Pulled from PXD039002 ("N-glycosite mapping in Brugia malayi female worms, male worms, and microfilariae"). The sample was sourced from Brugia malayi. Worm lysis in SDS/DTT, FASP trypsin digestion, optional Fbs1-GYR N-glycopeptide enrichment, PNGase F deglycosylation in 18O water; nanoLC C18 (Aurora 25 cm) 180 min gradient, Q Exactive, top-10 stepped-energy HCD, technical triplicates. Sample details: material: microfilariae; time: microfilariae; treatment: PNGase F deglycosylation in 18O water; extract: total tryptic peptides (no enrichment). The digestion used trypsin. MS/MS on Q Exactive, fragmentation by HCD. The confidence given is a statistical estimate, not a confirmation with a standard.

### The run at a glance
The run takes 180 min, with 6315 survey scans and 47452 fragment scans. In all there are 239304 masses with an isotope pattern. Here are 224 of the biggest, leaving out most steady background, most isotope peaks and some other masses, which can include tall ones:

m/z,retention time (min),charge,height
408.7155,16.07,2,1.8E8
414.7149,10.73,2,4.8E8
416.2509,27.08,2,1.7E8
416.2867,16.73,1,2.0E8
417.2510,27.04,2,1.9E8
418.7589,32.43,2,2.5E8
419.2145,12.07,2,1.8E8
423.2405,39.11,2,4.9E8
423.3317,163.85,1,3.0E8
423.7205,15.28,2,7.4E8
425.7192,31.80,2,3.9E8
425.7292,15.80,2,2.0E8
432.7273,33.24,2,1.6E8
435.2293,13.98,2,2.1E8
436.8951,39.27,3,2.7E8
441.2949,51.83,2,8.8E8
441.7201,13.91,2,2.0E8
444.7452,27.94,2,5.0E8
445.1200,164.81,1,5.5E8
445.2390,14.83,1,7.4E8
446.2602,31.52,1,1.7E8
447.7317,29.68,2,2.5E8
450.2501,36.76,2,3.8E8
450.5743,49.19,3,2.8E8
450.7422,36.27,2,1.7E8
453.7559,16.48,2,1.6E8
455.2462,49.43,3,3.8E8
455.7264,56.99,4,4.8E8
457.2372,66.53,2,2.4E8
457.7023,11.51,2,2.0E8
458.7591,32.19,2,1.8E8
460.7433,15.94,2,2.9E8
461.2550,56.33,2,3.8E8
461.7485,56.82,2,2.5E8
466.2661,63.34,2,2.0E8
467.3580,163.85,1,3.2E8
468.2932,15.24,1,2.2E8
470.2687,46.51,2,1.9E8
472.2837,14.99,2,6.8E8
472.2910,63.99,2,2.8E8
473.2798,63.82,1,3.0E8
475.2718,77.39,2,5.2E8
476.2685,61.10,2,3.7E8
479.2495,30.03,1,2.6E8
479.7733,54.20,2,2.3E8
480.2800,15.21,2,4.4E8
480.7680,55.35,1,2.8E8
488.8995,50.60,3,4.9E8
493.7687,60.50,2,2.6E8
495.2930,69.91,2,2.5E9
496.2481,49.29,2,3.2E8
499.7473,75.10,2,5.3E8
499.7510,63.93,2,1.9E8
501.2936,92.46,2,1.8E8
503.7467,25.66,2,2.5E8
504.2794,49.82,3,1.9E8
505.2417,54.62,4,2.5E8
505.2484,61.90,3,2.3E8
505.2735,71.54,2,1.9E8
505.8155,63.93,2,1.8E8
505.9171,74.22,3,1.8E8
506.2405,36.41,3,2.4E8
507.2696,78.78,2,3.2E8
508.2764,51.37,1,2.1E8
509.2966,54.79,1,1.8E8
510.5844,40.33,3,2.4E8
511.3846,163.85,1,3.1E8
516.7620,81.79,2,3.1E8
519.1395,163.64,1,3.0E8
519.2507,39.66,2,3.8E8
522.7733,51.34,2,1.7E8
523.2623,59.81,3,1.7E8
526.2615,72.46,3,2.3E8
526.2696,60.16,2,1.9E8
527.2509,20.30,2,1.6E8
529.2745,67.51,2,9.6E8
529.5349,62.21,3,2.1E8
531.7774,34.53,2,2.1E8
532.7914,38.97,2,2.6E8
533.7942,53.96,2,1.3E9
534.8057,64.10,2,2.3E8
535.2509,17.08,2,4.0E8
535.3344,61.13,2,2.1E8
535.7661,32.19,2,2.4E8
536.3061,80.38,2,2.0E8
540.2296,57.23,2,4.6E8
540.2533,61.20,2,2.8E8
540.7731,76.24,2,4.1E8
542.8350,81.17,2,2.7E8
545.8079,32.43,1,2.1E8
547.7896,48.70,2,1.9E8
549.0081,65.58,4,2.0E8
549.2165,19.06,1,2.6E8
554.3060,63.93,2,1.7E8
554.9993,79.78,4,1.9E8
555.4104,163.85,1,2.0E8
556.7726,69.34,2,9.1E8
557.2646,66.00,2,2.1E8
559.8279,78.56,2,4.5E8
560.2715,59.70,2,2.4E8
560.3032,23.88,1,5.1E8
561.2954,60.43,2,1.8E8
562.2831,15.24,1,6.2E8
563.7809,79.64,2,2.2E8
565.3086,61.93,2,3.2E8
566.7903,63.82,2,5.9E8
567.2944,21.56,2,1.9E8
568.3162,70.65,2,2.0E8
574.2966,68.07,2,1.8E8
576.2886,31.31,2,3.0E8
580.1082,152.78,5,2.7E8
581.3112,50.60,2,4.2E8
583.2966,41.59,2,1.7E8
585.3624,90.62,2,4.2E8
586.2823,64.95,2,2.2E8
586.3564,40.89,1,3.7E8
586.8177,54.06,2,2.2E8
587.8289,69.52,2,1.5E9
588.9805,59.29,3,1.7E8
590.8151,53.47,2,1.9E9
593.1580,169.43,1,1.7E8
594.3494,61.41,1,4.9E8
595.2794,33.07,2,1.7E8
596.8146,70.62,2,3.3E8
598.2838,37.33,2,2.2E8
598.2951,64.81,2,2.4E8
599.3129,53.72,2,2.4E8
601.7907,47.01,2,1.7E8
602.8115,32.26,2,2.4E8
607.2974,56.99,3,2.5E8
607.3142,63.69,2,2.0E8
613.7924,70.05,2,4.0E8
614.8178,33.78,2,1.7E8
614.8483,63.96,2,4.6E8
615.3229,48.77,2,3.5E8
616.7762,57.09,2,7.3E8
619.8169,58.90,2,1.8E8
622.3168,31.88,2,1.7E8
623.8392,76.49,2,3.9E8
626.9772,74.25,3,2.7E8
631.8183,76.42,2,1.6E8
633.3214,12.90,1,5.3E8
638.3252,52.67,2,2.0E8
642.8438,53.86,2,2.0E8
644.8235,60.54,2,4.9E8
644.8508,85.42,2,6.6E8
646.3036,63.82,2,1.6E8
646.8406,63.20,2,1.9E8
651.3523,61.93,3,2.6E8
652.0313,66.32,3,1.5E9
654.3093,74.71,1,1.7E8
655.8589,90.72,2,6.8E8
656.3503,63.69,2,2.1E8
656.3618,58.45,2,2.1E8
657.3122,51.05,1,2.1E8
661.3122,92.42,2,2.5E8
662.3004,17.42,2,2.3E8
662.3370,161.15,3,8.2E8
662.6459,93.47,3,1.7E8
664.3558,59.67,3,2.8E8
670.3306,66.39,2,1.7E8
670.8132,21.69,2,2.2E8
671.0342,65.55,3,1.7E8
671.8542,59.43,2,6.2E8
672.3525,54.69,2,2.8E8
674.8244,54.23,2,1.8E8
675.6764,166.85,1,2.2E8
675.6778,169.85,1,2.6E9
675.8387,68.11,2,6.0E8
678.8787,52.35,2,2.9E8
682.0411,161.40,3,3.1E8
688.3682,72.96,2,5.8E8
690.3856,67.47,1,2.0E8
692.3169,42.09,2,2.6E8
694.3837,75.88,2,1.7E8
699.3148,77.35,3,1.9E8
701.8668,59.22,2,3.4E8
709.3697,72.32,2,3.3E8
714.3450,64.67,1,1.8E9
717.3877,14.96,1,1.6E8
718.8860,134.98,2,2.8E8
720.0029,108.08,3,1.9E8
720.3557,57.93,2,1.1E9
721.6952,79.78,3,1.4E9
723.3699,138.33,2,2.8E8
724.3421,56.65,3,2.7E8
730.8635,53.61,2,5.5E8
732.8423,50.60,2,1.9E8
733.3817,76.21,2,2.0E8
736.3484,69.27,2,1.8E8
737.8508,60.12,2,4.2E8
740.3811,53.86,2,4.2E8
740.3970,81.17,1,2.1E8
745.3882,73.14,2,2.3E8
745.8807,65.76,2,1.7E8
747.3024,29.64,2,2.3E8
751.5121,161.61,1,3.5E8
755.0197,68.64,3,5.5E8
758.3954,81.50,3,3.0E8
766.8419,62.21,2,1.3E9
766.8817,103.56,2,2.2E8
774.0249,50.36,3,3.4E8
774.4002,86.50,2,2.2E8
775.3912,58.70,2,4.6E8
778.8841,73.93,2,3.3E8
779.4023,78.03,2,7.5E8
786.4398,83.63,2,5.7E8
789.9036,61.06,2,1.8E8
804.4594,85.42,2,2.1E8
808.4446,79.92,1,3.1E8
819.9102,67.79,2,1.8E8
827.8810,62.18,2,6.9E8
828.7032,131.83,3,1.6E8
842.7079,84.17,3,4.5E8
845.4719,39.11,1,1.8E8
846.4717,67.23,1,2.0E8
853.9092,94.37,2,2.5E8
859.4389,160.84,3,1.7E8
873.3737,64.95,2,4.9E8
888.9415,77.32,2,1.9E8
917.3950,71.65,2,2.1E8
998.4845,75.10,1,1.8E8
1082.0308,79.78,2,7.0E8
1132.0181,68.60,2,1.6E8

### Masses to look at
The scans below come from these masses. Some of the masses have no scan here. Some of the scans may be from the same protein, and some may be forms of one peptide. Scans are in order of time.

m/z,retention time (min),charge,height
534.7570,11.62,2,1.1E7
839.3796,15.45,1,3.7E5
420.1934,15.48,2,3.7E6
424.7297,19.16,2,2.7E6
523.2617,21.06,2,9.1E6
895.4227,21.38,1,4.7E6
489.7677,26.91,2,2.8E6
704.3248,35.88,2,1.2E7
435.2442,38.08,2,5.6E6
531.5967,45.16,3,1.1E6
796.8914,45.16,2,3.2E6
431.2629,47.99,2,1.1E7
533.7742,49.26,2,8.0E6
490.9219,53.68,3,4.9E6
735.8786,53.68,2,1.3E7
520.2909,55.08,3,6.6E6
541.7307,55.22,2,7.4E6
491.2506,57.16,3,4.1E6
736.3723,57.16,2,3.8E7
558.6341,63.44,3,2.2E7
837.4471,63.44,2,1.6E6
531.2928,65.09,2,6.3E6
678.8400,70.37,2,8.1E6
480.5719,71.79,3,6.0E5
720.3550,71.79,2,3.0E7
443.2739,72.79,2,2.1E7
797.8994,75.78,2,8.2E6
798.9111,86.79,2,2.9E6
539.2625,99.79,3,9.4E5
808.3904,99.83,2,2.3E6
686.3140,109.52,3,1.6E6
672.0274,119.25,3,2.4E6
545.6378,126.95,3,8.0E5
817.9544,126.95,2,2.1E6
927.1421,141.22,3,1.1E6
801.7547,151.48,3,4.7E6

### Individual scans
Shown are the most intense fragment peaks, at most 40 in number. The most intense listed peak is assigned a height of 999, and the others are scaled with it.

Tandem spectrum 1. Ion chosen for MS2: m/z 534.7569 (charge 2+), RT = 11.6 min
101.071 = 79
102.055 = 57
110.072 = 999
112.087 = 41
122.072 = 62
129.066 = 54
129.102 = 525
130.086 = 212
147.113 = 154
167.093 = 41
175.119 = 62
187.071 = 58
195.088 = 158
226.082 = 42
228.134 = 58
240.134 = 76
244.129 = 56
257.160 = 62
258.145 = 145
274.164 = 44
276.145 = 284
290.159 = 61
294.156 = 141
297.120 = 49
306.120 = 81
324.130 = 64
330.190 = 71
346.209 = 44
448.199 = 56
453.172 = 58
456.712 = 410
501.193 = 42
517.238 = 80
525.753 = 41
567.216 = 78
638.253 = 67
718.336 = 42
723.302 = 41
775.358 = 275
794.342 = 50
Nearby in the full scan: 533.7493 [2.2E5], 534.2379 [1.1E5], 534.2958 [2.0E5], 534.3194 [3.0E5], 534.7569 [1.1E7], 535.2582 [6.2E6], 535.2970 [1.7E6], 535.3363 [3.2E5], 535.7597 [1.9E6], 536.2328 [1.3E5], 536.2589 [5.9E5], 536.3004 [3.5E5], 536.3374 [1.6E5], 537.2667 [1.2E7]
Annotated peaks:
101.07  Q immonium
102.06  E immonium
110.07  H immonium
129.10  a2
130.09  y1-NH3
147.11  y1
167.09  internal-HG-CO
187.07  internal-GE
195.09  internal-HG
257.16  y2-H2O
258.15  y2-NH3
276.15  b3-H2O
294.16  b3
306.12  internal-HGE-H2O
324.13  internal-HGE
346.21  y3
448.20  y8-NH3++
453.17  internal-HGEE
456.71  y8++
525.75  precursor-H2O++
718.34  y6
723.30  b7
775.36  y7
794.34  b8
Call: GVHGEENAQK
Estimated probability: 99%
Source protein: Large ribosomal subunit protein eL24 (bma-rpl-24.1, A0A1P6BLT2)

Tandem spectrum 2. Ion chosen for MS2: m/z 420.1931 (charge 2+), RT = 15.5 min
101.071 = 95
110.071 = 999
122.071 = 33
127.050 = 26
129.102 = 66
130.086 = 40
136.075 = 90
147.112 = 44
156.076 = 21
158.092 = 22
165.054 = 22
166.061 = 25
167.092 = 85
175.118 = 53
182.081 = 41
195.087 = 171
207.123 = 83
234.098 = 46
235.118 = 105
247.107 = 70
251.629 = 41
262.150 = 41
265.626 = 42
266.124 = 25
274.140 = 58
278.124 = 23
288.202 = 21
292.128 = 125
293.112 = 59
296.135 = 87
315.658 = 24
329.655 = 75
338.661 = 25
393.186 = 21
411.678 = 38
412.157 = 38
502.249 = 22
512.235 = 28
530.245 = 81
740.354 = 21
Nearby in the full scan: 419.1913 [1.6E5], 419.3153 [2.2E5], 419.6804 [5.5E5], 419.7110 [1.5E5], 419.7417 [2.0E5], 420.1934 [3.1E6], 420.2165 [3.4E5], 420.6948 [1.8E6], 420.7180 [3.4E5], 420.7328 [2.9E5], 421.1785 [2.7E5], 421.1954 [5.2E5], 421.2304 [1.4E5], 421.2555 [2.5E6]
Annotated peaks:
101.07  Q immonium
110.07  H immonium
136.08  Y immonium
167.09  a2
182.08  y1
195.09  b2
207.12  internal-PH-CO
235.12  internal-PH
265.63  b5++
266.12  internal-HQ
278.12  b3-H2O
292.13  y2-H2O
293.11  y2-NH3
296.14  b3
329.66  b6++
393.19  b4
411.68  precursor-NH3++
502.25  a5
512.24  b5-H2O
530.25  b5
Call: HGTPHQY
Estimated probability: 95%
Source protein: Adenosylhomocysteinase (Bm13840, A0A1I9G5Y4)

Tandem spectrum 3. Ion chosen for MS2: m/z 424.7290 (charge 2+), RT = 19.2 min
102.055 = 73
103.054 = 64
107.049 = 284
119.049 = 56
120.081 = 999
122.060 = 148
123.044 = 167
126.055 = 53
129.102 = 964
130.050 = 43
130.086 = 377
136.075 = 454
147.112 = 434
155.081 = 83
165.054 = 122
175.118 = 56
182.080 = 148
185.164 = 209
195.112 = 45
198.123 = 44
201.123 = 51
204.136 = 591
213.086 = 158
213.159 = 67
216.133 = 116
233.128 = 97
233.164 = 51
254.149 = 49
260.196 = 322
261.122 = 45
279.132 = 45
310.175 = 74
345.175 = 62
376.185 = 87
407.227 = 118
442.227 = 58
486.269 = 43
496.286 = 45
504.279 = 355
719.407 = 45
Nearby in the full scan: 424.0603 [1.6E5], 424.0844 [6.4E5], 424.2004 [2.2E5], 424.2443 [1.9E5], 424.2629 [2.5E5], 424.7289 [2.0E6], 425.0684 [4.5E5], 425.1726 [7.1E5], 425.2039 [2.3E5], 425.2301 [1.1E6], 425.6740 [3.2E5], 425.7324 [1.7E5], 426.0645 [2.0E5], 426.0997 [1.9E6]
Annotated peaks:
102.06  a1
129.10  y1-H2O
130.05  b1
130.09  y1-NH3
136.08  Y immonium
147.11  y1
310.18  y2
345.18  b3
407.23  y3
442.23  b4
486.27  y4-H2O
504.28  y4
719.41  y6
Call: [+42.0106]-SSKPPYK
Estimated probability: 99%
Source protein: Adenosylhomocysteinase (Bm13840, A0A1I9G5Y4)

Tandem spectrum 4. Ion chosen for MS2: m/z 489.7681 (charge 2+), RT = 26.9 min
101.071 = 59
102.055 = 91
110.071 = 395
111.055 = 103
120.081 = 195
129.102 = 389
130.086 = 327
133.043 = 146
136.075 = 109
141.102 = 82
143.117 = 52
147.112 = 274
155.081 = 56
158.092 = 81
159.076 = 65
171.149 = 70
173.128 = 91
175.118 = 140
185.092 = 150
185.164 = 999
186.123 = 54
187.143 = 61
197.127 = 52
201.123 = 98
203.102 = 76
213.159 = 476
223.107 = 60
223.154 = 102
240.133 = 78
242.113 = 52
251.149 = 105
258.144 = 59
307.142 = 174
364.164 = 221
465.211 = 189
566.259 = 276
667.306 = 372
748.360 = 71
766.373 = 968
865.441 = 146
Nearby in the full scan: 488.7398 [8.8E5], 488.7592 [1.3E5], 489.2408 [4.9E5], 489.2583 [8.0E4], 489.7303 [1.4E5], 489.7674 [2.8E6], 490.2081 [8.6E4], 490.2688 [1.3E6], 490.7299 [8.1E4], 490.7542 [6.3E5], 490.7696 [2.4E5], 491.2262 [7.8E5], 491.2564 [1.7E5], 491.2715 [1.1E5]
Annotated peaks:
129.10  y1-H2O
130.09  y1-NH3
133.04  C(cam) immonium
147.11  y1
159.08  internal-TG
173.13  internal-VT-CO
185.09  internal-TT-H2O
185.16  a2
201.12  internal-VT
203.10  internal-TT
213.16  b2
307.14  y2
364.16  y3
465.21  y4
566.26  y5
667.31  y6
748.36  y7-H2O
766.37  y7
865.44  y8
Call: IVVTTTGC[+57.0215]K
Estimated probability: 99%
Source protein: Adenosylhomocysteinase (Bm13840, A0A1I9G5Y4)

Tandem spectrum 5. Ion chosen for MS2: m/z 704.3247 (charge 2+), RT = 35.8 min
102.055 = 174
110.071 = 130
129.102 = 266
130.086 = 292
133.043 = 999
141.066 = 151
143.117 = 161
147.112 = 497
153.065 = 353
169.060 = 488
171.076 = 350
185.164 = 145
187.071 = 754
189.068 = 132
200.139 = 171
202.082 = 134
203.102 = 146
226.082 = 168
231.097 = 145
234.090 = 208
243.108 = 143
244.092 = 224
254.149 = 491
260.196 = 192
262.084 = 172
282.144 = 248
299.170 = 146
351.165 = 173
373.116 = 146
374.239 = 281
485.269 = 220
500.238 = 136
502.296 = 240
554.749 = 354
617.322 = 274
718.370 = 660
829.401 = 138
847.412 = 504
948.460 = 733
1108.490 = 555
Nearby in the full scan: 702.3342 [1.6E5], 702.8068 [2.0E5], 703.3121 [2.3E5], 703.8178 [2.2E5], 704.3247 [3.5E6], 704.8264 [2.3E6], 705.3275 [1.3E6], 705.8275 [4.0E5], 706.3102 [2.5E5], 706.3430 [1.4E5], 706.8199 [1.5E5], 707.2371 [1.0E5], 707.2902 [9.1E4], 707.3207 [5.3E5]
Annotated peaks:
102.06  a1
129.10  y1-H2O
130.09  y1-NH3
133.04  C(cam) immonium
147.11  y1
169.06  b2-H2O
187.07  b2
203.10  internal-TE-CO
231.10  internal-TE
234.09  internal-C[+57.0215]T-CO
243.11  internal-QN
244.09  internal-DQ
260.20  y2
262.08  internal-C[+57.0215]T
282.14  b3-H2O
374.24  y3
485.27  y4-NH3
502.30  y4
554.75  y9++
617.32  y5
718.37  y6
829.40  y7-H2O
847.41  y7
948.46  y8
1108.49  y9
Call: EGIC[+57.0215]TETDQNIK
Estimated probability: 99%
Source protein: Bm5434 (Bm5434, A0A0H5SIG3)

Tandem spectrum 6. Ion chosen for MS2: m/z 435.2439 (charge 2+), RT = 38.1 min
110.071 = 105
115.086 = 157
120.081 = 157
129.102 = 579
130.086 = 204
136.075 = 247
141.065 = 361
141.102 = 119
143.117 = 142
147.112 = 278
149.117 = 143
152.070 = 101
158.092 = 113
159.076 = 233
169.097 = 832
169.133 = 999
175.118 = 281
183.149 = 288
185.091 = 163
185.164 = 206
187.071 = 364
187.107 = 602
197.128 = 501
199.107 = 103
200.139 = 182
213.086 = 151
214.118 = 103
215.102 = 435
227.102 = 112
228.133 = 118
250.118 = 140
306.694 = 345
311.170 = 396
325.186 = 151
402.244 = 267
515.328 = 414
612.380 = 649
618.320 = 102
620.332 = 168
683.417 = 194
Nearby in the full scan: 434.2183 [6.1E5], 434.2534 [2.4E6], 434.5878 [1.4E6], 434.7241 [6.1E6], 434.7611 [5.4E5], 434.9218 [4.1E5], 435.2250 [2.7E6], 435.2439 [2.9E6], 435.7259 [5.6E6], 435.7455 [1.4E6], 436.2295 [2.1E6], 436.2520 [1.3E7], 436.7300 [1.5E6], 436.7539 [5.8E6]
Annotated peaks:
158.09  y1-NH3
159.08  a2
175.12  y1
187.07  b2
306.69  y5++
325.19  internal-PIN
402.24  y3
515.33  y4
612.38  y5
683.42  y6
Call: ADAPINIR
Estimated probability: 99%
Source protein: Bm5434 (Bm5434, A0A0H5SIG3)

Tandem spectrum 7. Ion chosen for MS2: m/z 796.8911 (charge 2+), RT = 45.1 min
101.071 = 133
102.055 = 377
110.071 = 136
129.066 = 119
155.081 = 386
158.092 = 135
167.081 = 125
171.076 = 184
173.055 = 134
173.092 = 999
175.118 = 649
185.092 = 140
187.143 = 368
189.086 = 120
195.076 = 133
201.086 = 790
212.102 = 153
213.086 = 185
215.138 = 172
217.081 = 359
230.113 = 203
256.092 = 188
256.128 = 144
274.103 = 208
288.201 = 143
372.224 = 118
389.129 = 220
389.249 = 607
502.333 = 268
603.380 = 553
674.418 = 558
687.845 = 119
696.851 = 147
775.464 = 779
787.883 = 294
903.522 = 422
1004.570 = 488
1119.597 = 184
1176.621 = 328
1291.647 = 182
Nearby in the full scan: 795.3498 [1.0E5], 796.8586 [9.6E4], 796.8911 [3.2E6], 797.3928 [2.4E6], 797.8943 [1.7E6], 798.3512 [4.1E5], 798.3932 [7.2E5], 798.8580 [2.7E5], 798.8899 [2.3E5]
Annotated peaks:
101.07  Q immonium
102.06  E immonium
158.09  y1-NH3
173.06  internal-DG
173.09  a2
175.12  y1
187.14  internal-TI-CO
189.09  internal-TD-CO
201.09  b2
212.10  internal-TQ-H2O
215.14  internal-TI
217.08  internal-TD
230.11  internal-TQ
256.09  internal-TDG-H2O
274.10  internal-TDG
288.20  y2
372.22  y3-NH3
389.13  internal-TDGD
389.25  y3
502.33  y4
603.38  y5
674.42  y6
687.85  y13-H2O++
696.85  y13++
775.46  y7
787.88  precursor-H2O++
903.52  y8
1004.57  y9
1119.60  y10
1176.62  y11
1291.65  y12
Call: AETDGDTQTATITIR
Estimated probability: 99%
Source protein: Bm5434 (Bm5434, A0A0H5SIG3)

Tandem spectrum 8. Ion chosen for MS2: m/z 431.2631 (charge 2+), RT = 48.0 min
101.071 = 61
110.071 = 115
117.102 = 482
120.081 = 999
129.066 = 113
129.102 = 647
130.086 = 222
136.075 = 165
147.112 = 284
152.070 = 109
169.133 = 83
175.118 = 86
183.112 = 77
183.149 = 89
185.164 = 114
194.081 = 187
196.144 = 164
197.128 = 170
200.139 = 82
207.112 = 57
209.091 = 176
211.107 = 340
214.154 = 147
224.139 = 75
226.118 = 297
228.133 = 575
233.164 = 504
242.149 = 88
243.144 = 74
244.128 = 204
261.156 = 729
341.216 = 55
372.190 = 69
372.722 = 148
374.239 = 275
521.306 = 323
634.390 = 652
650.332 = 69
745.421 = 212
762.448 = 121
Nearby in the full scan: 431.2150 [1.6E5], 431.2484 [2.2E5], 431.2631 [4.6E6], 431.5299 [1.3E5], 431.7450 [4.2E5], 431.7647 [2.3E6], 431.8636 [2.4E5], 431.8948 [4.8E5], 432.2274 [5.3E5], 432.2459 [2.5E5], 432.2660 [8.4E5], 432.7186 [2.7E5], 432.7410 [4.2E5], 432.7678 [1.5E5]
Annotated peaks:
101.07  Q immonium
120.08  F immonium
129.10  y1-H2O
130.09  y1-NH3
147.11  y1
200.14  a2
211.11  b2-NH3
214.15  internal-QI-CO
228.13  b2
242.15  internal-QI
243.14  y2-H2O
244.13  y2-NH3
261.16  y2
341.22  b3
374.24  y3
521.31  y4
634.39  y5
745.42  y6-NH3
762.45  y6
Call: VQIFLNK
Estimated probability: 99%
Source protein: Large ribosomal subunit protein eL24 (bma-rpl-24.1, A0A1P6BLT2)

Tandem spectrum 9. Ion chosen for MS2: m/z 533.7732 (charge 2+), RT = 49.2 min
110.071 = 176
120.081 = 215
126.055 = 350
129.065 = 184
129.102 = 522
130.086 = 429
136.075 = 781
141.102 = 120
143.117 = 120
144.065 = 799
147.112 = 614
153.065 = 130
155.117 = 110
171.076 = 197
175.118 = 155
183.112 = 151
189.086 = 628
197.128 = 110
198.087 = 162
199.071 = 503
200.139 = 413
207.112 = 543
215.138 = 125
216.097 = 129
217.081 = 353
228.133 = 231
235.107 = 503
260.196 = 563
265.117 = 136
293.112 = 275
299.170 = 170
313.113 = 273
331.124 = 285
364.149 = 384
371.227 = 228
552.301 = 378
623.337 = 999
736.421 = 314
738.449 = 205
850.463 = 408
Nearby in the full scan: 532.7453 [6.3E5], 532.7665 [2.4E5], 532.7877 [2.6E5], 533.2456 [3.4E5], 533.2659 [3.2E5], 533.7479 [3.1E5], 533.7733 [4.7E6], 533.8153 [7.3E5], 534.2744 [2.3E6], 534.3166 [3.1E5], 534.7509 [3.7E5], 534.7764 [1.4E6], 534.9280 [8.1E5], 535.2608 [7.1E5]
Annotated peaks:
129.10  y1-H2O
130.09  y1-NH3
136.08  Y immonium
147.11  y1
189.09  a2
198.09  internal-TN-H2O
199.07  b2-H2O
200.14  internal-NI-CO
207.11  internal-AY-CO
216.10  internal-TN
217.08  b2
228.13  internal-NI
235.11  internal-AY
260.20  y2
265.12  internal-YE-CO
293.11  internal-YE
299.17  internal-NIA
313.11  b3-H2O
331.12  b3
364.15  internal-AYE
371.23  y3-H2O
552.30  y4
623.34  y5
736.42  y6
850.46  y7
Call: DTNIAYEIK
Estimated probability: 99%
Source protein: Bm5434 (Bm5434, A0A0H5SIG3)

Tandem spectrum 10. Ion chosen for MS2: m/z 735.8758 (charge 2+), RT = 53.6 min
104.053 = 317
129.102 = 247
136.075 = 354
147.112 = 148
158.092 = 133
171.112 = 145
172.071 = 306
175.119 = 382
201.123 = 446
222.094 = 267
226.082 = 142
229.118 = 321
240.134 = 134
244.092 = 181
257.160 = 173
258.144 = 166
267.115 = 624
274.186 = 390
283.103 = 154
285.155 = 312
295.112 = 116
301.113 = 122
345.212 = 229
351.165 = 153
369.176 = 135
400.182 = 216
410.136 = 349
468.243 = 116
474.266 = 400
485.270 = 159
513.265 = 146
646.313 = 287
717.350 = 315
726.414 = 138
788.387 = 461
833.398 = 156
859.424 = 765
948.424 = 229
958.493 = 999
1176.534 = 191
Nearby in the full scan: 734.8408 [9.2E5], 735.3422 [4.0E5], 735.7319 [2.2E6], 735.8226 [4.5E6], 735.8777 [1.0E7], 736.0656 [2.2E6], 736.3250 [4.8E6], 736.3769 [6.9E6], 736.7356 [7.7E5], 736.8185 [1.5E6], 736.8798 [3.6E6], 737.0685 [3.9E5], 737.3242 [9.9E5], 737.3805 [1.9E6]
Annotated peaks:
158.09  y1-NH3
171.11  internal-GI
172.07  internal-NG
175.12  y1
201.12  a2
226.08  internal-EN-H2O
229.12  b2
244.09  internal-EN
257.16  y2-NH3
274.19  y2
283.10  internal-ENG-H2O
285.16  internal-NGI
301.11  internal-ENG
400.18  b4
474.27  y4
485.27  a5
513.27  b5
646.31  y6
717.35  y7
788.39  y8
859.42  y9
958.49  y10
Call: VENGIVAAAGDAEVR
Estimated probability: 90%
Source protein: Bm8320 (Bm8320, A0A0H5SE82)

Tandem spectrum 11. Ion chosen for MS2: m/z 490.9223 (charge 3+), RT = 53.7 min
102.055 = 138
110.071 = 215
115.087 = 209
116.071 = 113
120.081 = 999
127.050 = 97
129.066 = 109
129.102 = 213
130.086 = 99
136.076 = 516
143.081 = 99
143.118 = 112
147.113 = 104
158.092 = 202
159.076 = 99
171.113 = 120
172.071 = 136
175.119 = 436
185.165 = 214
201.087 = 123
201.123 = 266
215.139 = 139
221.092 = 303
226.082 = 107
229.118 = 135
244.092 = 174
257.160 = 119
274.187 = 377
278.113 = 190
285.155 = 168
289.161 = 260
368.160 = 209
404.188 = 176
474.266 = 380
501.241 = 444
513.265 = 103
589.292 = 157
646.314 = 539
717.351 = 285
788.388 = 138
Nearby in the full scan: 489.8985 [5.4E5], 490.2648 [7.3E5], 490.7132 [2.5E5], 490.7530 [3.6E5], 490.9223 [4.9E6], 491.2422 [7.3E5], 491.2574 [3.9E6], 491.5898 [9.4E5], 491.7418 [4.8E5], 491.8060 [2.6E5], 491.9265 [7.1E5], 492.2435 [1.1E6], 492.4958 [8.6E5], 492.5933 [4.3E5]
The same neutral mass as scan 10, at another charge and at about the same time. Recurring here: scan 10's b2, b5, y1, y2, y4, y6, y7 and y8.
Annotated peaks:
102.06  E immonium
158.09  y1-NH3
175.12  y1
201.12  a2
229.12  b2
244.09  internal-AGD
257.16  y2-NH3
274.19  y2
285.16  internal-NGI
474.27  y4
513.27  b5
589.29  y5
646.31  y6
717.35  y7
788.39  y8
Call: VENGIVAAAGDAEVR
Estimated probability: 99%
Source protein: Bm8320 (Bm8320, A0A0H5SE82)

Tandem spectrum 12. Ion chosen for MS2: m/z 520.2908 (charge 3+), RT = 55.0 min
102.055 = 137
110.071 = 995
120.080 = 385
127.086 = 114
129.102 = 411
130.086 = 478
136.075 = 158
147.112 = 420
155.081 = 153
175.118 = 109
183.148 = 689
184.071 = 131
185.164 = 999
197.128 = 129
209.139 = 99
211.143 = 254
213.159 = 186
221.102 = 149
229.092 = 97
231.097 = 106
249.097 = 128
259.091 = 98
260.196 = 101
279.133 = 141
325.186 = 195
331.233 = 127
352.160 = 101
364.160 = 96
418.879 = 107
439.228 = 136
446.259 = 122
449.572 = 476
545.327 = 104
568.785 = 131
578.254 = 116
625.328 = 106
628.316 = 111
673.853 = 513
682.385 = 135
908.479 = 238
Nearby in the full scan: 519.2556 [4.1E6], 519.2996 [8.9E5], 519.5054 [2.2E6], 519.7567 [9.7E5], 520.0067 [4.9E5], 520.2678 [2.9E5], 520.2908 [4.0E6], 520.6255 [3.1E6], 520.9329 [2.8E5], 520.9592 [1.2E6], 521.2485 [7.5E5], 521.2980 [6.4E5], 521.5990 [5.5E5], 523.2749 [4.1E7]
Annotated peaks:
102.06  E immonium
110.07  H immonium
129.10  y1-H2O
130.09  y1-NH3
147.11  y1
183.15  internal-IP-CO
185.16  a2
211.14  internal-IP
213.16  b2
229.09  internal-NN
260.20  y2
325.19  internal-PLN
331.23  y3
352.16  internal-HVD
364.16  internal-PEH
439.23  internal-PLNN
446.26  y4
449.57  y12+++
545.33  y5
568.79  y10++
578.25  internal-PEHVD
625.33  y11++
673.85  y12++
682.39  y6
908.48  y8
Call: VIPLNNPEHVDALK
Estimated probability: 99%
Source protein: Bm3748 (Bm3748, A0A0H5S2A7)

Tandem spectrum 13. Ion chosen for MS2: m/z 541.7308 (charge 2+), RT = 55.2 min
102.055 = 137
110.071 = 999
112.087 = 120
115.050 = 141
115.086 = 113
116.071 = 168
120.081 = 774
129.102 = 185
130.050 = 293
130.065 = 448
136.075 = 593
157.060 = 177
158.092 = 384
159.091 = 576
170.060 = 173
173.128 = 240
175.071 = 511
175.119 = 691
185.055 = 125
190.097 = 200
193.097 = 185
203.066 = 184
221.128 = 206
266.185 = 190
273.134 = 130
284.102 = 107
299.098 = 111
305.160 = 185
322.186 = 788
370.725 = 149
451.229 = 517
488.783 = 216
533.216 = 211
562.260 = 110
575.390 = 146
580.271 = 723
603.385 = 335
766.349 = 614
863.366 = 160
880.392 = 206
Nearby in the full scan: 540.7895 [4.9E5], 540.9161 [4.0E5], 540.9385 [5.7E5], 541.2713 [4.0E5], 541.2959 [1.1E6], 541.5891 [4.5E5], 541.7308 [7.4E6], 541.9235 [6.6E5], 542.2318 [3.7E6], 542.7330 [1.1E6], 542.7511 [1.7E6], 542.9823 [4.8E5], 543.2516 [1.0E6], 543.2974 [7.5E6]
Annotated peaks:
102.06  E immonium
112.09  R-NH3 immonium
120.08  F immonium
158.09  y1-NH3
159.09  W immonium
175.07  a2
175.12  y1
185.06  b2-H2O
203.07  b2
299.10  b3-H2O
305.16  y2-NH3
322.19  y2
451.23  y3
533.22  precursor-NH3++
562.26  y4-H2O
580.27  y4
766.35  y5
863.37  y6-NH3
880.39  y6
Call: DSNWEEFR
Estimated probability: 99%
Source protein: Bm6331 (Bm6331, A0A4E9F2S4)

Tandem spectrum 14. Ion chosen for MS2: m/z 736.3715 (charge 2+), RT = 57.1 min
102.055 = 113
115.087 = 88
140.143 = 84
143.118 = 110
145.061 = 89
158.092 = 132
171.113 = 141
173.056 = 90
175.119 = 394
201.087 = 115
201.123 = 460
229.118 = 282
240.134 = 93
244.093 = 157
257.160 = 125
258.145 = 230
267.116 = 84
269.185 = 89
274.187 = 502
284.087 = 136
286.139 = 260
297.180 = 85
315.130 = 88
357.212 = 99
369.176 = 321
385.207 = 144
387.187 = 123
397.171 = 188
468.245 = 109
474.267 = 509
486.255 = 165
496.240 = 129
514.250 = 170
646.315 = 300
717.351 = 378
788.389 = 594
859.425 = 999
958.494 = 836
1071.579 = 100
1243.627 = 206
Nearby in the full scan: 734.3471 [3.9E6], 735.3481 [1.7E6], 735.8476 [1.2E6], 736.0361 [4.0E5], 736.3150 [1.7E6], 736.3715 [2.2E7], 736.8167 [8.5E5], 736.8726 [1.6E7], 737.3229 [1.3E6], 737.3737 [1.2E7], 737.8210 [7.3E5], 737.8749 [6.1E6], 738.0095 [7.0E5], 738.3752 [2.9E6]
Compared with scan 11, this peptide measures about 0.98 Da heavier. Recurring here: that scan's b2, y1, y2, y4, y6, y7 and y8. Shifted by that mass: scan 11's b5 to 514.25.
Annotated peaks:
102.06  E immonium
143.12  internal-GI-CO
145.06  internal-N[+0.9840]G-CO
158.09  y1-NH3
171.11  internal-GI
173.06  internal-N[+0.9840]G
175.12  y1
201.09  internal-AE
201.12  a2
229.12  b2
244.09  internal-AGD
257.16  y2-NH3
274.19  y2
286.14  internal-N[+0.9840]GI
315.13  internal-AAGD
385.21  internal-N[+0.9840]GIV
474.27  y4
486.26  a5
496.24  b5-H2O
514.25  b5
646.32  y6
717.35  y7
788.39  y8
859.43  y9
958.49  y10
1071.58  y11
1243.63  y13
Call: VEN[+0.9840]GIVAAAGDAEVR
Estimated probability: 98%
Source protein: Bm8320 (Bm8320, A0A0H5SE82)

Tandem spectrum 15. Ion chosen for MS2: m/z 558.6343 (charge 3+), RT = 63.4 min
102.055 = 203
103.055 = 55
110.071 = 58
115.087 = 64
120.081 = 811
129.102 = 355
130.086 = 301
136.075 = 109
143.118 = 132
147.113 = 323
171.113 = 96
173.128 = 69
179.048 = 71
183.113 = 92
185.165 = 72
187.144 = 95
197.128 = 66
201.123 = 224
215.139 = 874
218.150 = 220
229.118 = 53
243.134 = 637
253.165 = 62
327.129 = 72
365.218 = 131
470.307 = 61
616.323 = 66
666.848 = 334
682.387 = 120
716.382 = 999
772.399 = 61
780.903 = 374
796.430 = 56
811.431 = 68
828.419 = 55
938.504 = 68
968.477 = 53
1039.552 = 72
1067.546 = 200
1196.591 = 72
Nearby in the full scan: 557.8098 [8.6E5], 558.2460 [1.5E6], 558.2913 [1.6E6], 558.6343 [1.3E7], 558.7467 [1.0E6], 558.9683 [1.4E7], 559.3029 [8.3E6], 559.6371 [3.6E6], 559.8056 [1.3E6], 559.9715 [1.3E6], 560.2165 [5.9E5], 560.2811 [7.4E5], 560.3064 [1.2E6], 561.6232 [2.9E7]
Annotated peaks:
102.06  E immonium
120.08  F immonium
129.10  y1-H2O
130.09  y1-NH3
147.11  y1
183.11  y3++
201.12  y2-NH3
215.14  a2
218.15  y2
229.12  internal-EV
243.13  b2
327.13  internal-PDN
365.22  y3
470.31  internal-VTLR
616.32  y11++
666.85  y12++
716.38  y13++
780.90  y14++
Call: IEVTLRPDNAAEFAK
Estimated probability: 99%
Source protein: Bm5434 (Bm5434, A0A0H5SIG3)

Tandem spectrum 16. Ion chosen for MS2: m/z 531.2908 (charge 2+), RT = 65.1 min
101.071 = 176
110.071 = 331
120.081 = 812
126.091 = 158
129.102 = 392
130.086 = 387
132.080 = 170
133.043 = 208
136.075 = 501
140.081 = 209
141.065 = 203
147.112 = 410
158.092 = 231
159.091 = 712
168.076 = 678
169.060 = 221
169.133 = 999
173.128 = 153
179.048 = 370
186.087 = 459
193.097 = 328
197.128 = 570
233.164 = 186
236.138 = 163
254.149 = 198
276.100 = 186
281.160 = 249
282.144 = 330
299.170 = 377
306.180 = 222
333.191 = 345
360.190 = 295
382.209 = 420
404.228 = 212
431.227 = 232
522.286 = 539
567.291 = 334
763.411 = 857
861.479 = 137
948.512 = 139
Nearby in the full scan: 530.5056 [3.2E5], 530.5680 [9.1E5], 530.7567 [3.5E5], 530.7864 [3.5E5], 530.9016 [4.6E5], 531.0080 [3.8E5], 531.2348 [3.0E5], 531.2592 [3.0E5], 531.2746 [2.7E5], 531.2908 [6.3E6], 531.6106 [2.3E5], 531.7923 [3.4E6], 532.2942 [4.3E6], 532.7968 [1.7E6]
Annotated peaks:
101.07  a1
129.10  y1-H2O
130.09  y1-NH3
136.08  Y immonium
147.11  y1
158.09  a2
159.09  W immonium
168.08  b2-H2O
169.06  b2-NH3
169.13  internal-PV-CO
186.09  b2
197.13  internal-PV
281.16  b3-H2O
282.14  b3-NH3
299.17  b3
333.19  y2
360.19  internal-PVY
382.21  y6++
404.23  y3
431.23  internal-PVYA
522.29  precursor-H2O++
567.29  y4
763.41  y6
Call: QGIPVYAWK
Estimated probability: 99%
Source protein: Adenosylhomocysteinase (Bm13840, A0A1I9G5Y4)

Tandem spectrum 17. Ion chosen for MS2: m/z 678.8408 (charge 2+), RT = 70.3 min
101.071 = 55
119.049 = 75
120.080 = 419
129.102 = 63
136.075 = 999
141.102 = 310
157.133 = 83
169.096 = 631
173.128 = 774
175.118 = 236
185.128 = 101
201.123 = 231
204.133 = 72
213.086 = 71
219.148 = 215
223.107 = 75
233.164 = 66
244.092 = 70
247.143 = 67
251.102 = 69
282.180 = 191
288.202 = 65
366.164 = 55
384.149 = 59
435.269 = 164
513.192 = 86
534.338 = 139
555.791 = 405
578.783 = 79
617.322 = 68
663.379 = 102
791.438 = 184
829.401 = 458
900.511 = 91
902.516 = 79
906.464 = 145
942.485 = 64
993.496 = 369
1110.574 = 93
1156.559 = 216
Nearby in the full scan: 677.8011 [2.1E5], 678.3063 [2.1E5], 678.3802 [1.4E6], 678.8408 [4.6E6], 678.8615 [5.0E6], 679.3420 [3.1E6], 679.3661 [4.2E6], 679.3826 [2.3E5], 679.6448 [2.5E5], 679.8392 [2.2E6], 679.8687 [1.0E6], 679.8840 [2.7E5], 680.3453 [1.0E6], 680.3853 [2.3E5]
Annotated peaks:
101.07  Q immonium
120.08  F immonium
136.08  Y immonium
173.13  a2
175.12  y1
201.12  b2
219.15  internal-VF-CO
223.11  internal-YS-CO
244.09  internal-DQ
247.14  internal-VF
251.10  internal-YS
288.20  y2
435.27  y3
534.34  y4
578.78  y9++
663.38  y5
791.44  y6
906.46  y7
993.50  y8
1156.56  y9
Call: SLYSDQEVFIR
Estimated probability: 99%
Source protein: Bm5434 (Bm5434, A0A0H5SIG3)

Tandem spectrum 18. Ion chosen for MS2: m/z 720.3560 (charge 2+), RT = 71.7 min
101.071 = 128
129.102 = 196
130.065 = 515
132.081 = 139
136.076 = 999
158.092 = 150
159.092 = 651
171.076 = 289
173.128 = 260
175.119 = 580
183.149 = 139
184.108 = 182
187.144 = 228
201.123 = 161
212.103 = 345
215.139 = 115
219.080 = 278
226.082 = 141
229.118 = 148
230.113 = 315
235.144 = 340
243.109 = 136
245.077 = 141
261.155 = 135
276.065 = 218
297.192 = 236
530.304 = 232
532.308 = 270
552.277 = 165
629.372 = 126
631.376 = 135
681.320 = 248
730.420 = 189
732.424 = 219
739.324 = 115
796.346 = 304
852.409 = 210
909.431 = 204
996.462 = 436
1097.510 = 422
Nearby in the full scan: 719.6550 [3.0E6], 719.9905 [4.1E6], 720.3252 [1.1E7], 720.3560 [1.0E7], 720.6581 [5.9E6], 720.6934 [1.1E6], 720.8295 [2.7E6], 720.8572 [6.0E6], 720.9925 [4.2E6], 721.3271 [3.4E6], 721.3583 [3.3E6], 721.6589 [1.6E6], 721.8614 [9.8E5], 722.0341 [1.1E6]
Annotated peaks:
101.07  a2
136.08  Y immonium
158.09  y1-NH3
173.13  internal-SL-CO
175.12  y1
187.14  internal-TL-CO
201.12  internal-SL
212.10  b3-H2O
215.14  internal-TL
229.12  internal-LD
230.11  b3
245.08  internal-DE
552.28  y4
681.32  y5
796.35  y6
909.43  y7
996.46  y8
1097.51  y9
Call: AGTLTSLDEYVDR
Estimated probability: 99%
Source protein: Bm5434 (Bm5434, A0A0H5SIG3)

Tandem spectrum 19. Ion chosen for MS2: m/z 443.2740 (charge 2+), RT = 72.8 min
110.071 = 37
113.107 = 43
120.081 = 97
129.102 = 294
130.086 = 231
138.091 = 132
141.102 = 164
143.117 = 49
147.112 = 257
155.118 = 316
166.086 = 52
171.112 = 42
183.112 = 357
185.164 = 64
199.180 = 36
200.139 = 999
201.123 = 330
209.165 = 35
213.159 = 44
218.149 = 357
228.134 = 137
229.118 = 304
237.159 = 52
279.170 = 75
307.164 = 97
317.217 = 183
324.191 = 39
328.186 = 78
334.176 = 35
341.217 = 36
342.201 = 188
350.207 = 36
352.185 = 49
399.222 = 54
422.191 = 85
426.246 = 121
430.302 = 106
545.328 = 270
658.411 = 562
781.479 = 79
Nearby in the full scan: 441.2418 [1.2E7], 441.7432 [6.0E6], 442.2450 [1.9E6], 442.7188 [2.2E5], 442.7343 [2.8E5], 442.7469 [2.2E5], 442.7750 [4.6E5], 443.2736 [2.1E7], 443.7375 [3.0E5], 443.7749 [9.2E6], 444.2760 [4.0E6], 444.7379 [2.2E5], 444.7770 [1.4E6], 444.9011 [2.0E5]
Annotated peaks:
129.10  y1-H2O
130.09  y1-NH3
143.12  internal-VA-CO
147.11  y1
171.11  internal-VA
185.16  internal-IV-CO
200.14  a2
201.12  y2-NH3
213.16  internal-IV
218.15  y2
228.13  b2
229.12  internal-LD
317.22  y3
324.19  b3-NH3
328.19  internal-DIV
341.22  b3
342.20  internal-LLD
399.22  internal-DIVA
430.30  y4
545.33  y5
658.41  y6
Call: NLLDIVAK
Estimated probability: 99%
Source protein: Bm5434 (Bm5434, A0A0H5SIG3)

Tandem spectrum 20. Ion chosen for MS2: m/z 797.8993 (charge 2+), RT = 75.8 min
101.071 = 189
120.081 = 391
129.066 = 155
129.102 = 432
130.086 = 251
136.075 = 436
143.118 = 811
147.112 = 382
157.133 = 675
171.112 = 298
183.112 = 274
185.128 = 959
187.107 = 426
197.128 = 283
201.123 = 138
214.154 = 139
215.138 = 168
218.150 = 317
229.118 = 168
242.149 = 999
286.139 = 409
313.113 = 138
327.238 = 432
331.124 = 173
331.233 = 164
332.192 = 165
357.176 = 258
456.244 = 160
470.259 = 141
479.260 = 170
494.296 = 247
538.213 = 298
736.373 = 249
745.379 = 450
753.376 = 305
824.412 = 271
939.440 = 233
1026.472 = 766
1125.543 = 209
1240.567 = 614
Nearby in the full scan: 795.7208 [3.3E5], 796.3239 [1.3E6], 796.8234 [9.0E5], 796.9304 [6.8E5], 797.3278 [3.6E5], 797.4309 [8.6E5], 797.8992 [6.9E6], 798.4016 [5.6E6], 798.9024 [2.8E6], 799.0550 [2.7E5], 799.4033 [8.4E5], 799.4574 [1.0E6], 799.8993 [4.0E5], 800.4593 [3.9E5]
Annotated peaks:
101.07  internal-AG-CO
129.07  internal-AG
129.10  y1-H2O
130.09  y1-NH3
136.08  Y immonium
143.12  internal-GI-CO
147.11  y1
157.13  a2
171.11  internal-GI
185.13  b2
187.11  internal-VS
201.12  y2-NH3
214.15  a3
218.15  y2
229.12  internal-ID
242.15  b3
286.14  internal-GID
331.12  internal-SDAG
331.23  y3
357.18  internal-AGID
470.26  b5
494.30  y4
753.38  y7
824.41  y8
939.44  y9
1026.47  y10
1125.54  y11
1240.57  y12
Call: LAGIDVSDAGSDYLAK
Estimated probability: 99%
Source protein: Bm3748 (Bm3748, A0A0H5S2A7)

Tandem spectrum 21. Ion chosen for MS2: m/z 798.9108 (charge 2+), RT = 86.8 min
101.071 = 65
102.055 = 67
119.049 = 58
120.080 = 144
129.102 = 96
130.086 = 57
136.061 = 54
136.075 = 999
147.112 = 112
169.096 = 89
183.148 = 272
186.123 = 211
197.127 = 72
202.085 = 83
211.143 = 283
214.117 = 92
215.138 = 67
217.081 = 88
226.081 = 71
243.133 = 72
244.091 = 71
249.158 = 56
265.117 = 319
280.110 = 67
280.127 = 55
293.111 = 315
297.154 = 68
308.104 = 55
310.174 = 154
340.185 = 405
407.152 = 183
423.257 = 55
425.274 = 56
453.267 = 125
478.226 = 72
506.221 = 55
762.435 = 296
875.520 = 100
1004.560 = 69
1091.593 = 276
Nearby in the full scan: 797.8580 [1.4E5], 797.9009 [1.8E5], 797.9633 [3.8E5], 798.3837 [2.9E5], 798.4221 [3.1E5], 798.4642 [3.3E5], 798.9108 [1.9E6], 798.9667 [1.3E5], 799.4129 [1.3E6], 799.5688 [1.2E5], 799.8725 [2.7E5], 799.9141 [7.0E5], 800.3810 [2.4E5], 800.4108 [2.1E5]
Annotated peaks:
102.06  E immonium
129.10  y1-H2O
130.09  y1-NH3
136.08  Y immonium
147.11  y1
183.15  internal-IP-CO
186.12  internal-NV-CO
211.14  internal-IP
214.12  internal-NV
215.14  internal-EI-CO
217.08  internal-SE
226.08  internal-EN-H2O
243.13  internal-EI
244.09  internal-EN
265.12  a2
293.11  b2
310.17  y2
340.19  internal-EIP
407.15  b3
423.26  y3
453.27  internal-EIPL
478.23  a4
506.22  b4
762.44  y6
875.52  y7
1004.56  y8
1091.59  y9
Call: YENVSEIPLEIYK
Estimated probability: 99%
Source protein: Bm3748 (Bm3748, A0A0H5S2A7)

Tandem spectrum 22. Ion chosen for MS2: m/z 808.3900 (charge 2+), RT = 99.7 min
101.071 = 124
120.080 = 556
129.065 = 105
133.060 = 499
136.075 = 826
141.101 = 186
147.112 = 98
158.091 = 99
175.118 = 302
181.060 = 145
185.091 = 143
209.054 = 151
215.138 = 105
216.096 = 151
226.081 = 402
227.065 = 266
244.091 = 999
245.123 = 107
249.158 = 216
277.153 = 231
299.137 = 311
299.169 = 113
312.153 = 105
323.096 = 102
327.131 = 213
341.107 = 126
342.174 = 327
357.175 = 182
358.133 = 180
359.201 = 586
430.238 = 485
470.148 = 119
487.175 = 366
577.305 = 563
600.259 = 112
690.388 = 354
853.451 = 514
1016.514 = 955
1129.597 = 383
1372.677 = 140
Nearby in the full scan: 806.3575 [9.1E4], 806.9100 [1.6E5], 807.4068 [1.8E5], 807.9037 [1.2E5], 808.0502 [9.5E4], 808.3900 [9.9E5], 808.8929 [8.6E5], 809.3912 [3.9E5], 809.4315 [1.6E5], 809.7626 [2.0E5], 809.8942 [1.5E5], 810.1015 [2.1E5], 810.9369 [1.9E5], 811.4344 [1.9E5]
Annotated peaks:
101.07  Q immonium
120.08  F immonium
136.08  Y immonium
158.09  y1-NH3
175.12  y1
185.09  internal-PS
216.10  a2
226.08  b2-H2O
227.07  b2-NH3
244.09  b2
245.12  y2-NH3
249.16  internal-IY-CO
277.15  internal-IY
299.14  internal-YY-CO
327.13  internal-YY
341.11  b3-NH3
342.17  y3-NH3
357.18  internal-NEI
358.13  b3
359.20  y3
430.24  y4
470.15  b4-NH3
487.18  b4
577.31  y5
600.26  b5
690.39  y6
853.45  y7
1016.51  y8
1129.60  y9
1372.68  y11
Call: DQNEIYYLFAPSR
Estimated probability: 99%
Source protein: Bm5434 (Bm5434, A0A0H5SIG3)

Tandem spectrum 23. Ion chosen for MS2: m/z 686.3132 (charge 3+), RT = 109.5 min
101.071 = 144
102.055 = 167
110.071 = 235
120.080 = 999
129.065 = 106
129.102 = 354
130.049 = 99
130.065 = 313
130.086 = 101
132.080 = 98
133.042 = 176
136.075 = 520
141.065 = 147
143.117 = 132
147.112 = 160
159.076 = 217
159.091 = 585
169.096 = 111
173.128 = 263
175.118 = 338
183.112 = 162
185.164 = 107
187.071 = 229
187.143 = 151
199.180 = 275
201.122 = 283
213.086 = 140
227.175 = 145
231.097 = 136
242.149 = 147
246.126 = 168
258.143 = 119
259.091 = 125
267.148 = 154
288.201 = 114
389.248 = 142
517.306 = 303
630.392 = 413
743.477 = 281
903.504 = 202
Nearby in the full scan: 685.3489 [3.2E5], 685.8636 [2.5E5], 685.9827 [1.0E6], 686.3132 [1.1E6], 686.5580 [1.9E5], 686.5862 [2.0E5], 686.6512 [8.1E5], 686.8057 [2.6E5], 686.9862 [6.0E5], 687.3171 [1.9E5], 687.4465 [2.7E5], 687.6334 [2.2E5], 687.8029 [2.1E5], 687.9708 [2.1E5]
Annotated peaks:
101.07  Q immonium
102.06  E immonium
133.04  C(cam) immonium
136.08  Y immonium
159.08  a2
159.09  W immonium
175.12  y1
187.07  b2
288.20  y2
389.25  y3
517.31  y4
630.39  y5
743.48  y6
903.50  y7
Call: GETEEEYEWC[+57.0215]ILQTLR as its M+1 isotope
Estimated probability: 90%
Source protein: Adenosylhomocysteinase (Bm13840, A0A1I9G5Y4)

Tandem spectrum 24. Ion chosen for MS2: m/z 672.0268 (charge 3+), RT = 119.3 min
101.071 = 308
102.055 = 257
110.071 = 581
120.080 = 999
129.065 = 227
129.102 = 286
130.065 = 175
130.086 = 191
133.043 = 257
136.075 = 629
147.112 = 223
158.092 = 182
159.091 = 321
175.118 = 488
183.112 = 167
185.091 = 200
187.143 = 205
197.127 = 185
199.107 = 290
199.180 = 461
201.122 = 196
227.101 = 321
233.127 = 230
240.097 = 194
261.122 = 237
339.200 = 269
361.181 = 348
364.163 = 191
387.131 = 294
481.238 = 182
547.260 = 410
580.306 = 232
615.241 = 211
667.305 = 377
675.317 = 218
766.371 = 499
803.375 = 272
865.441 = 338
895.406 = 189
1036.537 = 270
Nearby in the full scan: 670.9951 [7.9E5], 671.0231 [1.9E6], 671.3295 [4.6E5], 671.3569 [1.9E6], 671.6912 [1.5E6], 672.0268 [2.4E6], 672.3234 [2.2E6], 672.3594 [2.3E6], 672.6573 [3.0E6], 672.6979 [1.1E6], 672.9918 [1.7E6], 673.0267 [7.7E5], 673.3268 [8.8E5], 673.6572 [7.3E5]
Relative to scan 4, the neutral mass is about 1035.54 Da heavier. The peaks in common include scan 4's y1, y3, y6, y7 and y8.
Annotated peaks:
102.06  E immonium
110.07  H immonium
129.10  y1-H2O
130.09  y1-NH3
133.04  C(cam) immonium
147.11  y1
187.14  a2
197.13  b2-H2O
364.16  y3
481.24  b4
580.31  b5
667.31  y6
766.37  y7
865.44  y8
1036.54  b10
Call: TLEHVASIANIVVTTTGC[+57.0215]K
Estimated probability: 90%
Source protein: Adenosylhomocysteinase (Bm13840, A0A1I9G5Y4)
Further peaks fit a co-eluting peptide: LLPEC[+57.0215]LDELEQQWGER (3+), giving y1 175.12, y3 361.18, y4 547.26, y5 675.32, y6 803.38

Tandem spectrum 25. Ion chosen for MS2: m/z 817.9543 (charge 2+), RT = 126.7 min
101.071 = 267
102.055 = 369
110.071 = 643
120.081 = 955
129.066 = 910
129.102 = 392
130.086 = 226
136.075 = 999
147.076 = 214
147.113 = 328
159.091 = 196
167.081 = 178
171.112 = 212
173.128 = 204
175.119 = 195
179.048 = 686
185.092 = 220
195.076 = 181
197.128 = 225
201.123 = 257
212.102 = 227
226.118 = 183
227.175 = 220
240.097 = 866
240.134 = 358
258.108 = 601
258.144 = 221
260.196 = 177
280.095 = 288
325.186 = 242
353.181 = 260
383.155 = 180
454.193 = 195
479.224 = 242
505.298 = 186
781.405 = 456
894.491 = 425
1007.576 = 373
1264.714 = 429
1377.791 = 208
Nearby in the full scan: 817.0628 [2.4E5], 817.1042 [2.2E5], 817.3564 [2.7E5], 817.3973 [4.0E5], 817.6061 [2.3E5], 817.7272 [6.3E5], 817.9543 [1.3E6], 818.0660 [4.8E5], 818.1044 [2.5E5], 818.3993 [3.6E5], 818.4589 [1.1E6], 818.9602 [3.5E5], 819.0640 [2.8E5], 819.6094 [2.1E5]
Annotated peaks:
101.07  Q immonium
102.06  a1
120.08  F immonium
129.10  y1-H2O
130.09  y1-NH3
147.11  y1
171.11  internal-IG
173.13  internal-SL-CO
201.12  internal-SL
227.18  internal-LL
240.10  b2-H2O
240.13  internal-IGS-H2O
258.11  b2
258.14  internal-IGS
260.20  y2
353.18  b3-H2O
505.30  y5
781.41  y7
894.49  y8
1007.58  y9
1264.71  y12
1377.79  y13
Call: EQIGSLLLFESSALK
Estimated probability: 99%
Source protein: Bm5434 (Bm5434, A0A0H5SIG3)

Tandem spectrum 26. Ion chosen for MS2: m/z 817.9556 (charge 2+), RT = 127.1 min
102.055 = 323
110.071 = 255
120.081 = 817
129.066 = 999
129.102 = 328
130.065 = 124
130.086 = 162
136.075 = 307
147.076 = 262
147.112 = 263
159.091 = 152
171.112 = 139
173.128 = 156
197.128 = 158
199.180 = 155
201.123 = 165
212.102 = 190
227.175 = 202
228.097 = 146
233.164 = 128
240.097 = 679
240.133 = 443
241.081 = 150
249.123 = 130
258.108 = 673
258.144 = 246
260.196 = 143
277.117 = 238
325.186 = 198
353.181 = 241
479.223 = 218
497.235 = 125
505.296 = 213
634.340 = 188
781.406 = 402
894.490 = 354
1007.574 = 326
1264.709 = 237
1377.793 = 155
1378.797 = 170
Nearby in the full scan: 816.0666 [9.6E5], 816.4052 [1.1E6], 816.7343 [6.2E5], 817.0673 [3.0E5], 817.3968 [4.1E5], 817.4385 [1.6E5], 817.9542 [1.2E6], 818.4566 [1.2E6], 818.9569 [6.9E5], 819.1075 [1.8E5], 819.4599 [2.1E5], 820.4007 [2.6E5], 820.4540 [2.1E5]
The same precursor as scan 25 and at about the same time. Shared peaks include that scan's y1, y2, y5, y7, y8, y9, y12 and y13.
Annotated peaks:
102.06  a1
120.08  F immonium
129.10  y1-H2O
130.09  y1-NH3
147.11  y1
171.11  internal-IG
173.13  internal-SL-CO
199.18  internal-LL-CO
201.12  internal-SL
227.18  internal-LL
240.10  b2-H2O
240.13  internal-IGS-H2O
241.08  b2-NH3
249.12  internal-FE-CO
258.11  b2
258.14  internal-IGS
260.20  y2
277.12  internal-FE
353.18  b3-H2O
497.24  b5-H2O
505.30  y5
634.34  y6
781.41  y7
894.49  y8
1007.57  y9
1264.71  y12
1377.79  y13
1378.80  y13 iso1
Call: EQIGSLLLFESSALK
Estimated probability: 99%
Source protein: Bm5434 (Bm5434, A0A0H5SIG3)

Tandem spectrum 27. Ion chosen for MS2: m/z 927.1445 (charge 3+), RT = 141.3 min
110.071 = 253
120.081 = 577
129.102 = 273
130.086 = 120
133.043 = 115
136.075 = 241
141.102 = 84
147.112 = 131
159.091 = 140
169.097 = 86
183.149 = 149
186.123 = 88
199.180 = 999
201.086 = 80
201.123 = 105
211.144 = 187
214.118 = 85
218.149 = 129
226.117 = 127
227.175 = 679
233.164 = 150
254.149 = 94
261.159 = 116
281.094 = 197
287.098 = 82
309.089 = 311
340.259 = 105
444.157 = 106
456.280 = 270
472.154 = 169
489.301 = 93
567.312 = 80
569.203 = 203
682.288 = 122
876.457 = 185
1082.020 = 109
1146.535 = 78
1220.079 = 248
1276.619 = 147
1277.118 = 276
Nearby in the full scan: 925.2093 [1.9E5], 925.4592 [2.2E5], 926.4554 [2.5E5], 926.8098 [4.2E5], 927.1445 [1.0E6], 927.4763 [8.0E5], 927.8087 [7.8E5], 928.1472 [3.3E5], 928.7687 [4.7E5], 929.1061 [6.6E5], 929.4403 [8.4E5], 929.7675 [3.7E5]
Annotated peaks:
120.08  F immonium
129.10  y1-H2O
130.09  y1-NH3
133.04  C(cam) immonium
147.11  y1
186.12  internal-VN-CO
199.18  a2
201.12  y2-NH3
214.12  internal-VN
218.15  y2
227.18  b2
233.16  internal-IF-CO
261.16  internal-IF
287.10  internal-DNG
340.26  b3
489.30  y5
876.46  y8
1082.02  y20++
1146.54  y21++
1220.08  y22++
1276.62  y23++
1277.12  y23++ iso1
Call: LIIFEDNGIGMDKEDLVNC[+57.0215]LGTIAK as its M+1 isotope
Estimated probability: 90%
Source protein: Bm5434 (Bm5434, A0A0H5SIG3)

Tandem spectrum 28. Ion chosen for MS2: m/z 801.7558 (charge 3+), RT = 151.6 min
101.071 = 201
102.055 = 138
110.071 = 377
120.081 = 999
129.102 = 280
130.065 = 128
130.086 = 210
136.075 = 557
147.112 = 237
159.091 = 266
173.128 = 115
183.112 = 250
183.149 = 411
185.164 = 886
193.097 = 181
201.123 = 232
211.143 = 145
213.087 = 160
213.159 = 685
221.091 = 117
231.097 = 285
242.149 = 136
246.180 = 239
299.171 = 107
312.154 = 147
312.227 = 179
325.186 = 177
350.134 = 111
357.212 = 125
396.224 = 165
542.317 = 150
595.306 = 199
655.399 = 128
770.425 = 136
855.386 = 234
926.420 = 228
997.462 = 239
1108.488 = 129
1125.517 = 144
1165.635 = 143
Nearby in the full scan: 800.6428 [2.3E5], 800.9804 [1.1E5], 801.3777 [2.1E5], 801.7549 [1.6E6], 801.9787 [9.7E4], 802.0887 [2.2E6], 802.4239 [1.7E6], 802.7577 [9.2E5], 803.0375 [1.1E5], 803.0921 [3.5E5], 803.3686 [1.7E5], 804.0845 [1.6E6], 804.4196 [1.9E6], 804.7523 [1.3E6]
Annotated peaks:
101.07  Q immonium
102.06  E immonium
129.10  y1-H2O
130.09  y1-NH3
136.08  Y immonium
147.11  y1
173.13  internal-VT-CO
183.11  internal-VT-H2O
183.15  internal-PI-CO
185.16  a2
193.10  internal-GY-CO
201.12  internal-VT
211.14  internal-PI
213.09  internal-DP
213.16  b2
221.09  internal-GY
231.10  internal-TE
242.15  internal-LQ
246.18  y2
299.17  internal-INA
312.23  b3
325.19  internal-PIN
350.13  internal-EGY
357.21  y3-H2O
396.22  internal-PINA
542.32  b5
595.31  y5
655.40  b6
770.43  b7
855.39  y7
926.42  y8
997.46  y9
1108.49  y10-NH3
1125.52  y10
1165.64  b11
Call: VIVTEIDPINALQAAMEGYEVK
Estimated probability: 99%
Source protein: Adenosylhomocysteinase (Bm13840, A0A1I9G5Y4)

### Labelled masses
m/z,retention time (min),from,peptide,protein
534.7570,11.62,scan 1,GVHGEENAQK,bma-rpl-24.1
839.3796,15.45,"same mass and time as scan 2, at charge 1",HGTPHQY,Adenosylhomocysteinase (A0A1I9G5Y4)
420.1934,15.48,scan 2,HGTPHQY,Adenosylhomocysteinase (A0A1I9G5Y4)
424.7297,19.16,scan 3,[+42.0106]-SSKPPYK,Adenosylhomocysteinase (A0A1I9G5Y4)
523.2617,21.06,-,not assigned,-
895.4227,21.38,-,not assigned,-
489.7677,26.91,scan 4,IVVTTTGC[+57.0215]K,Adenosylhomocysteinase (A0A1I9G5Y4)
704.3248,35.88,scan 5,EGIC[+57.0215]TETDQNIK,Bm5434 (A0A0H5SIG3)
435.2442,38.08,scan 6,ADAPINIR,Bm5434 (A0A0H5SIG3)
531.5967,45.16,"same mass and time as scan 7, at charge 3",AETDGDTQTATITIR,Bm5434 (A0A0H5SIG3)
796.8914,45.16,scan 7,AETDGDTQTATITIR,Bm5434 (A0A0H5SIG3)
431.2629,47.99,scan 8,VQIFLNK,bma-rpl-24.1
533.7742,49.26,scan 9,DTNIAYEIK,Bm5434 (A0A0H5SIG3)
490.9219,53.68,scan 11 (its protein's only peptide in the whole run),VENGIVAAAGDAEVR,Bm8320 (A0A0H5SE82) (rests on one peptide)
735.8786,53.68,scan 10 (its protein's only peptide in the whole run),VENGIVAAAGDAEVR,Bm8320 (A0A0H5SE82) (rests on one peptide)
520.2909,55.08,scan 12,VIPLNNPEHVDALK,Bm3748 (A0A0H5S2A7)
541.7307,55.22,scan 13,DSNWEEFR,Bm6331 (A0A4E9F2S4)
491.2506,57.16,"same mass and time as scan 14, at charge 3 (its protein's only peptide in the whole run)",VEN[+0.9840]GIVAAAGDAEVR,Bm8320 (A0A0H5SE82) (rests on one peptide)
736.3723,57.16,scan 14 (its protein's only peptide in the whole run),VEN[+0.9840]GIVAAAGDAEVR,Bm8320 (A0A0H5SE82) (rests on one peptide)
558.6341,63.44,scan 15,IEVTLRPDNAAEFAK,Bm5434 (A0A0H5SIG3)
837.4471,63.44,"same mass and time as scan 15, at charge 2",IEVTLRPDNAAEFAK,Bm5434 (A0A0H5SIG3)
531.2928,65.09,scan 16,QGIPVYAWK,Adenosylhomocysteinase (A0A1I9G5Y4)
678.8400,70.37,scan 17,SLYSDQEVFIR,Bm5434 (A0A0H5SIG3)
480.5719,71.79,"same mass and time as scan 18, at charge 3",AGTLTSLDEYVDR,Bm5434 (A0A0H5SIG3)
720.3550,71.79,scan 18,AGTLTSLDEYVDR,Bm5434 (A0A0H5SIG3)
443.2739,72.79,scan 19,NLLDIVAK,Bm5434 (A0A0H5SIG3)
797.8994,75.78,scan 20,LAGIDVSDAGSDYLAK,Bm3748 (A0A0H5S2A7)
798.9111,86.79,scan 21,YENVSEIPLEIYK,Bm3748 (A0A0H5S2A7)
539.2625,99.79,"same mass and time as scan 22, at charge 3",DQNEIYYLFAPSR,Bm5434 (A0A0H5SIG3)
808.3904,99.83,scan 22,DQNEIYYLFAPSR,Bm5434 (A0A0H5SIG3)
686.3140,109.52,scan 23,GETEEEYEWC[+57.0215]ILQTLR as its M+1 isotope,Adenosylhomocysteinase (A0A1I9G5Y4)
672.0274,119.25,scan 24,TLEHVASIANIVVTTTGC[+57.0215]K,Adenosylhomocysteinase (A0A1I9G5Y4)
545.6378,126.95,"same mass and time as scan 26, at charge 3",EQIGSLLLFESSALK,Bm5434 (A0A0H5SIG3)
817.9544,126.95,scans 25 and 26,EQIGSLLLFESSALK,Bm5434 (A0A0H5SIG3)
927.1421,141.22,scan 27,LIIFEDNGIGMDKEDLVNC[+57.0215]LGTIAK as its M+1 isotope,Bm5434 (A0A0H5SIG3)
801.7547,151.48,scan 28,VIVTEIDPINALQAAMEGYEVK,Adenosylhomocysteinase (A0A1I9G5Y4)

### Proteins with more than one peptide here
- Scans 1 and 8: 2 peptides of Large ribosomal subunit protein eL24 (bma-rpl-24.1, A0A1P6BLT2). These scans cover residues 28-34 and 62-71 of its 160 residues.
- Scans 2, 3, 4, 16, 23, 24 and 28: 7 peptides of Adenosylhomocysteinase (Bm13840, A0A1I9G5Y4). These scans cover residues 3-9, 96-120, 241-281 and 378-384 of its 437 residues.
- Scans 5, 6, 7, 9, 15, 17, 18, 19, 22, 25, 26 and 27: 11 peptides of Bm5434 (Bm5434, A0A0H5SIG3). These scans cover residues 96-114, 137-145, 154-178, 254-268, 341-348, 459-498, 502-514 and 565-579 of its 714 residues.
- Scans 12, 20 and 21: 3 peptides of Bm3748 (Bm3748, A0A0H5S2A7). These scans cover residues 44-56, 103-118 and 169-182 of its 298 residues.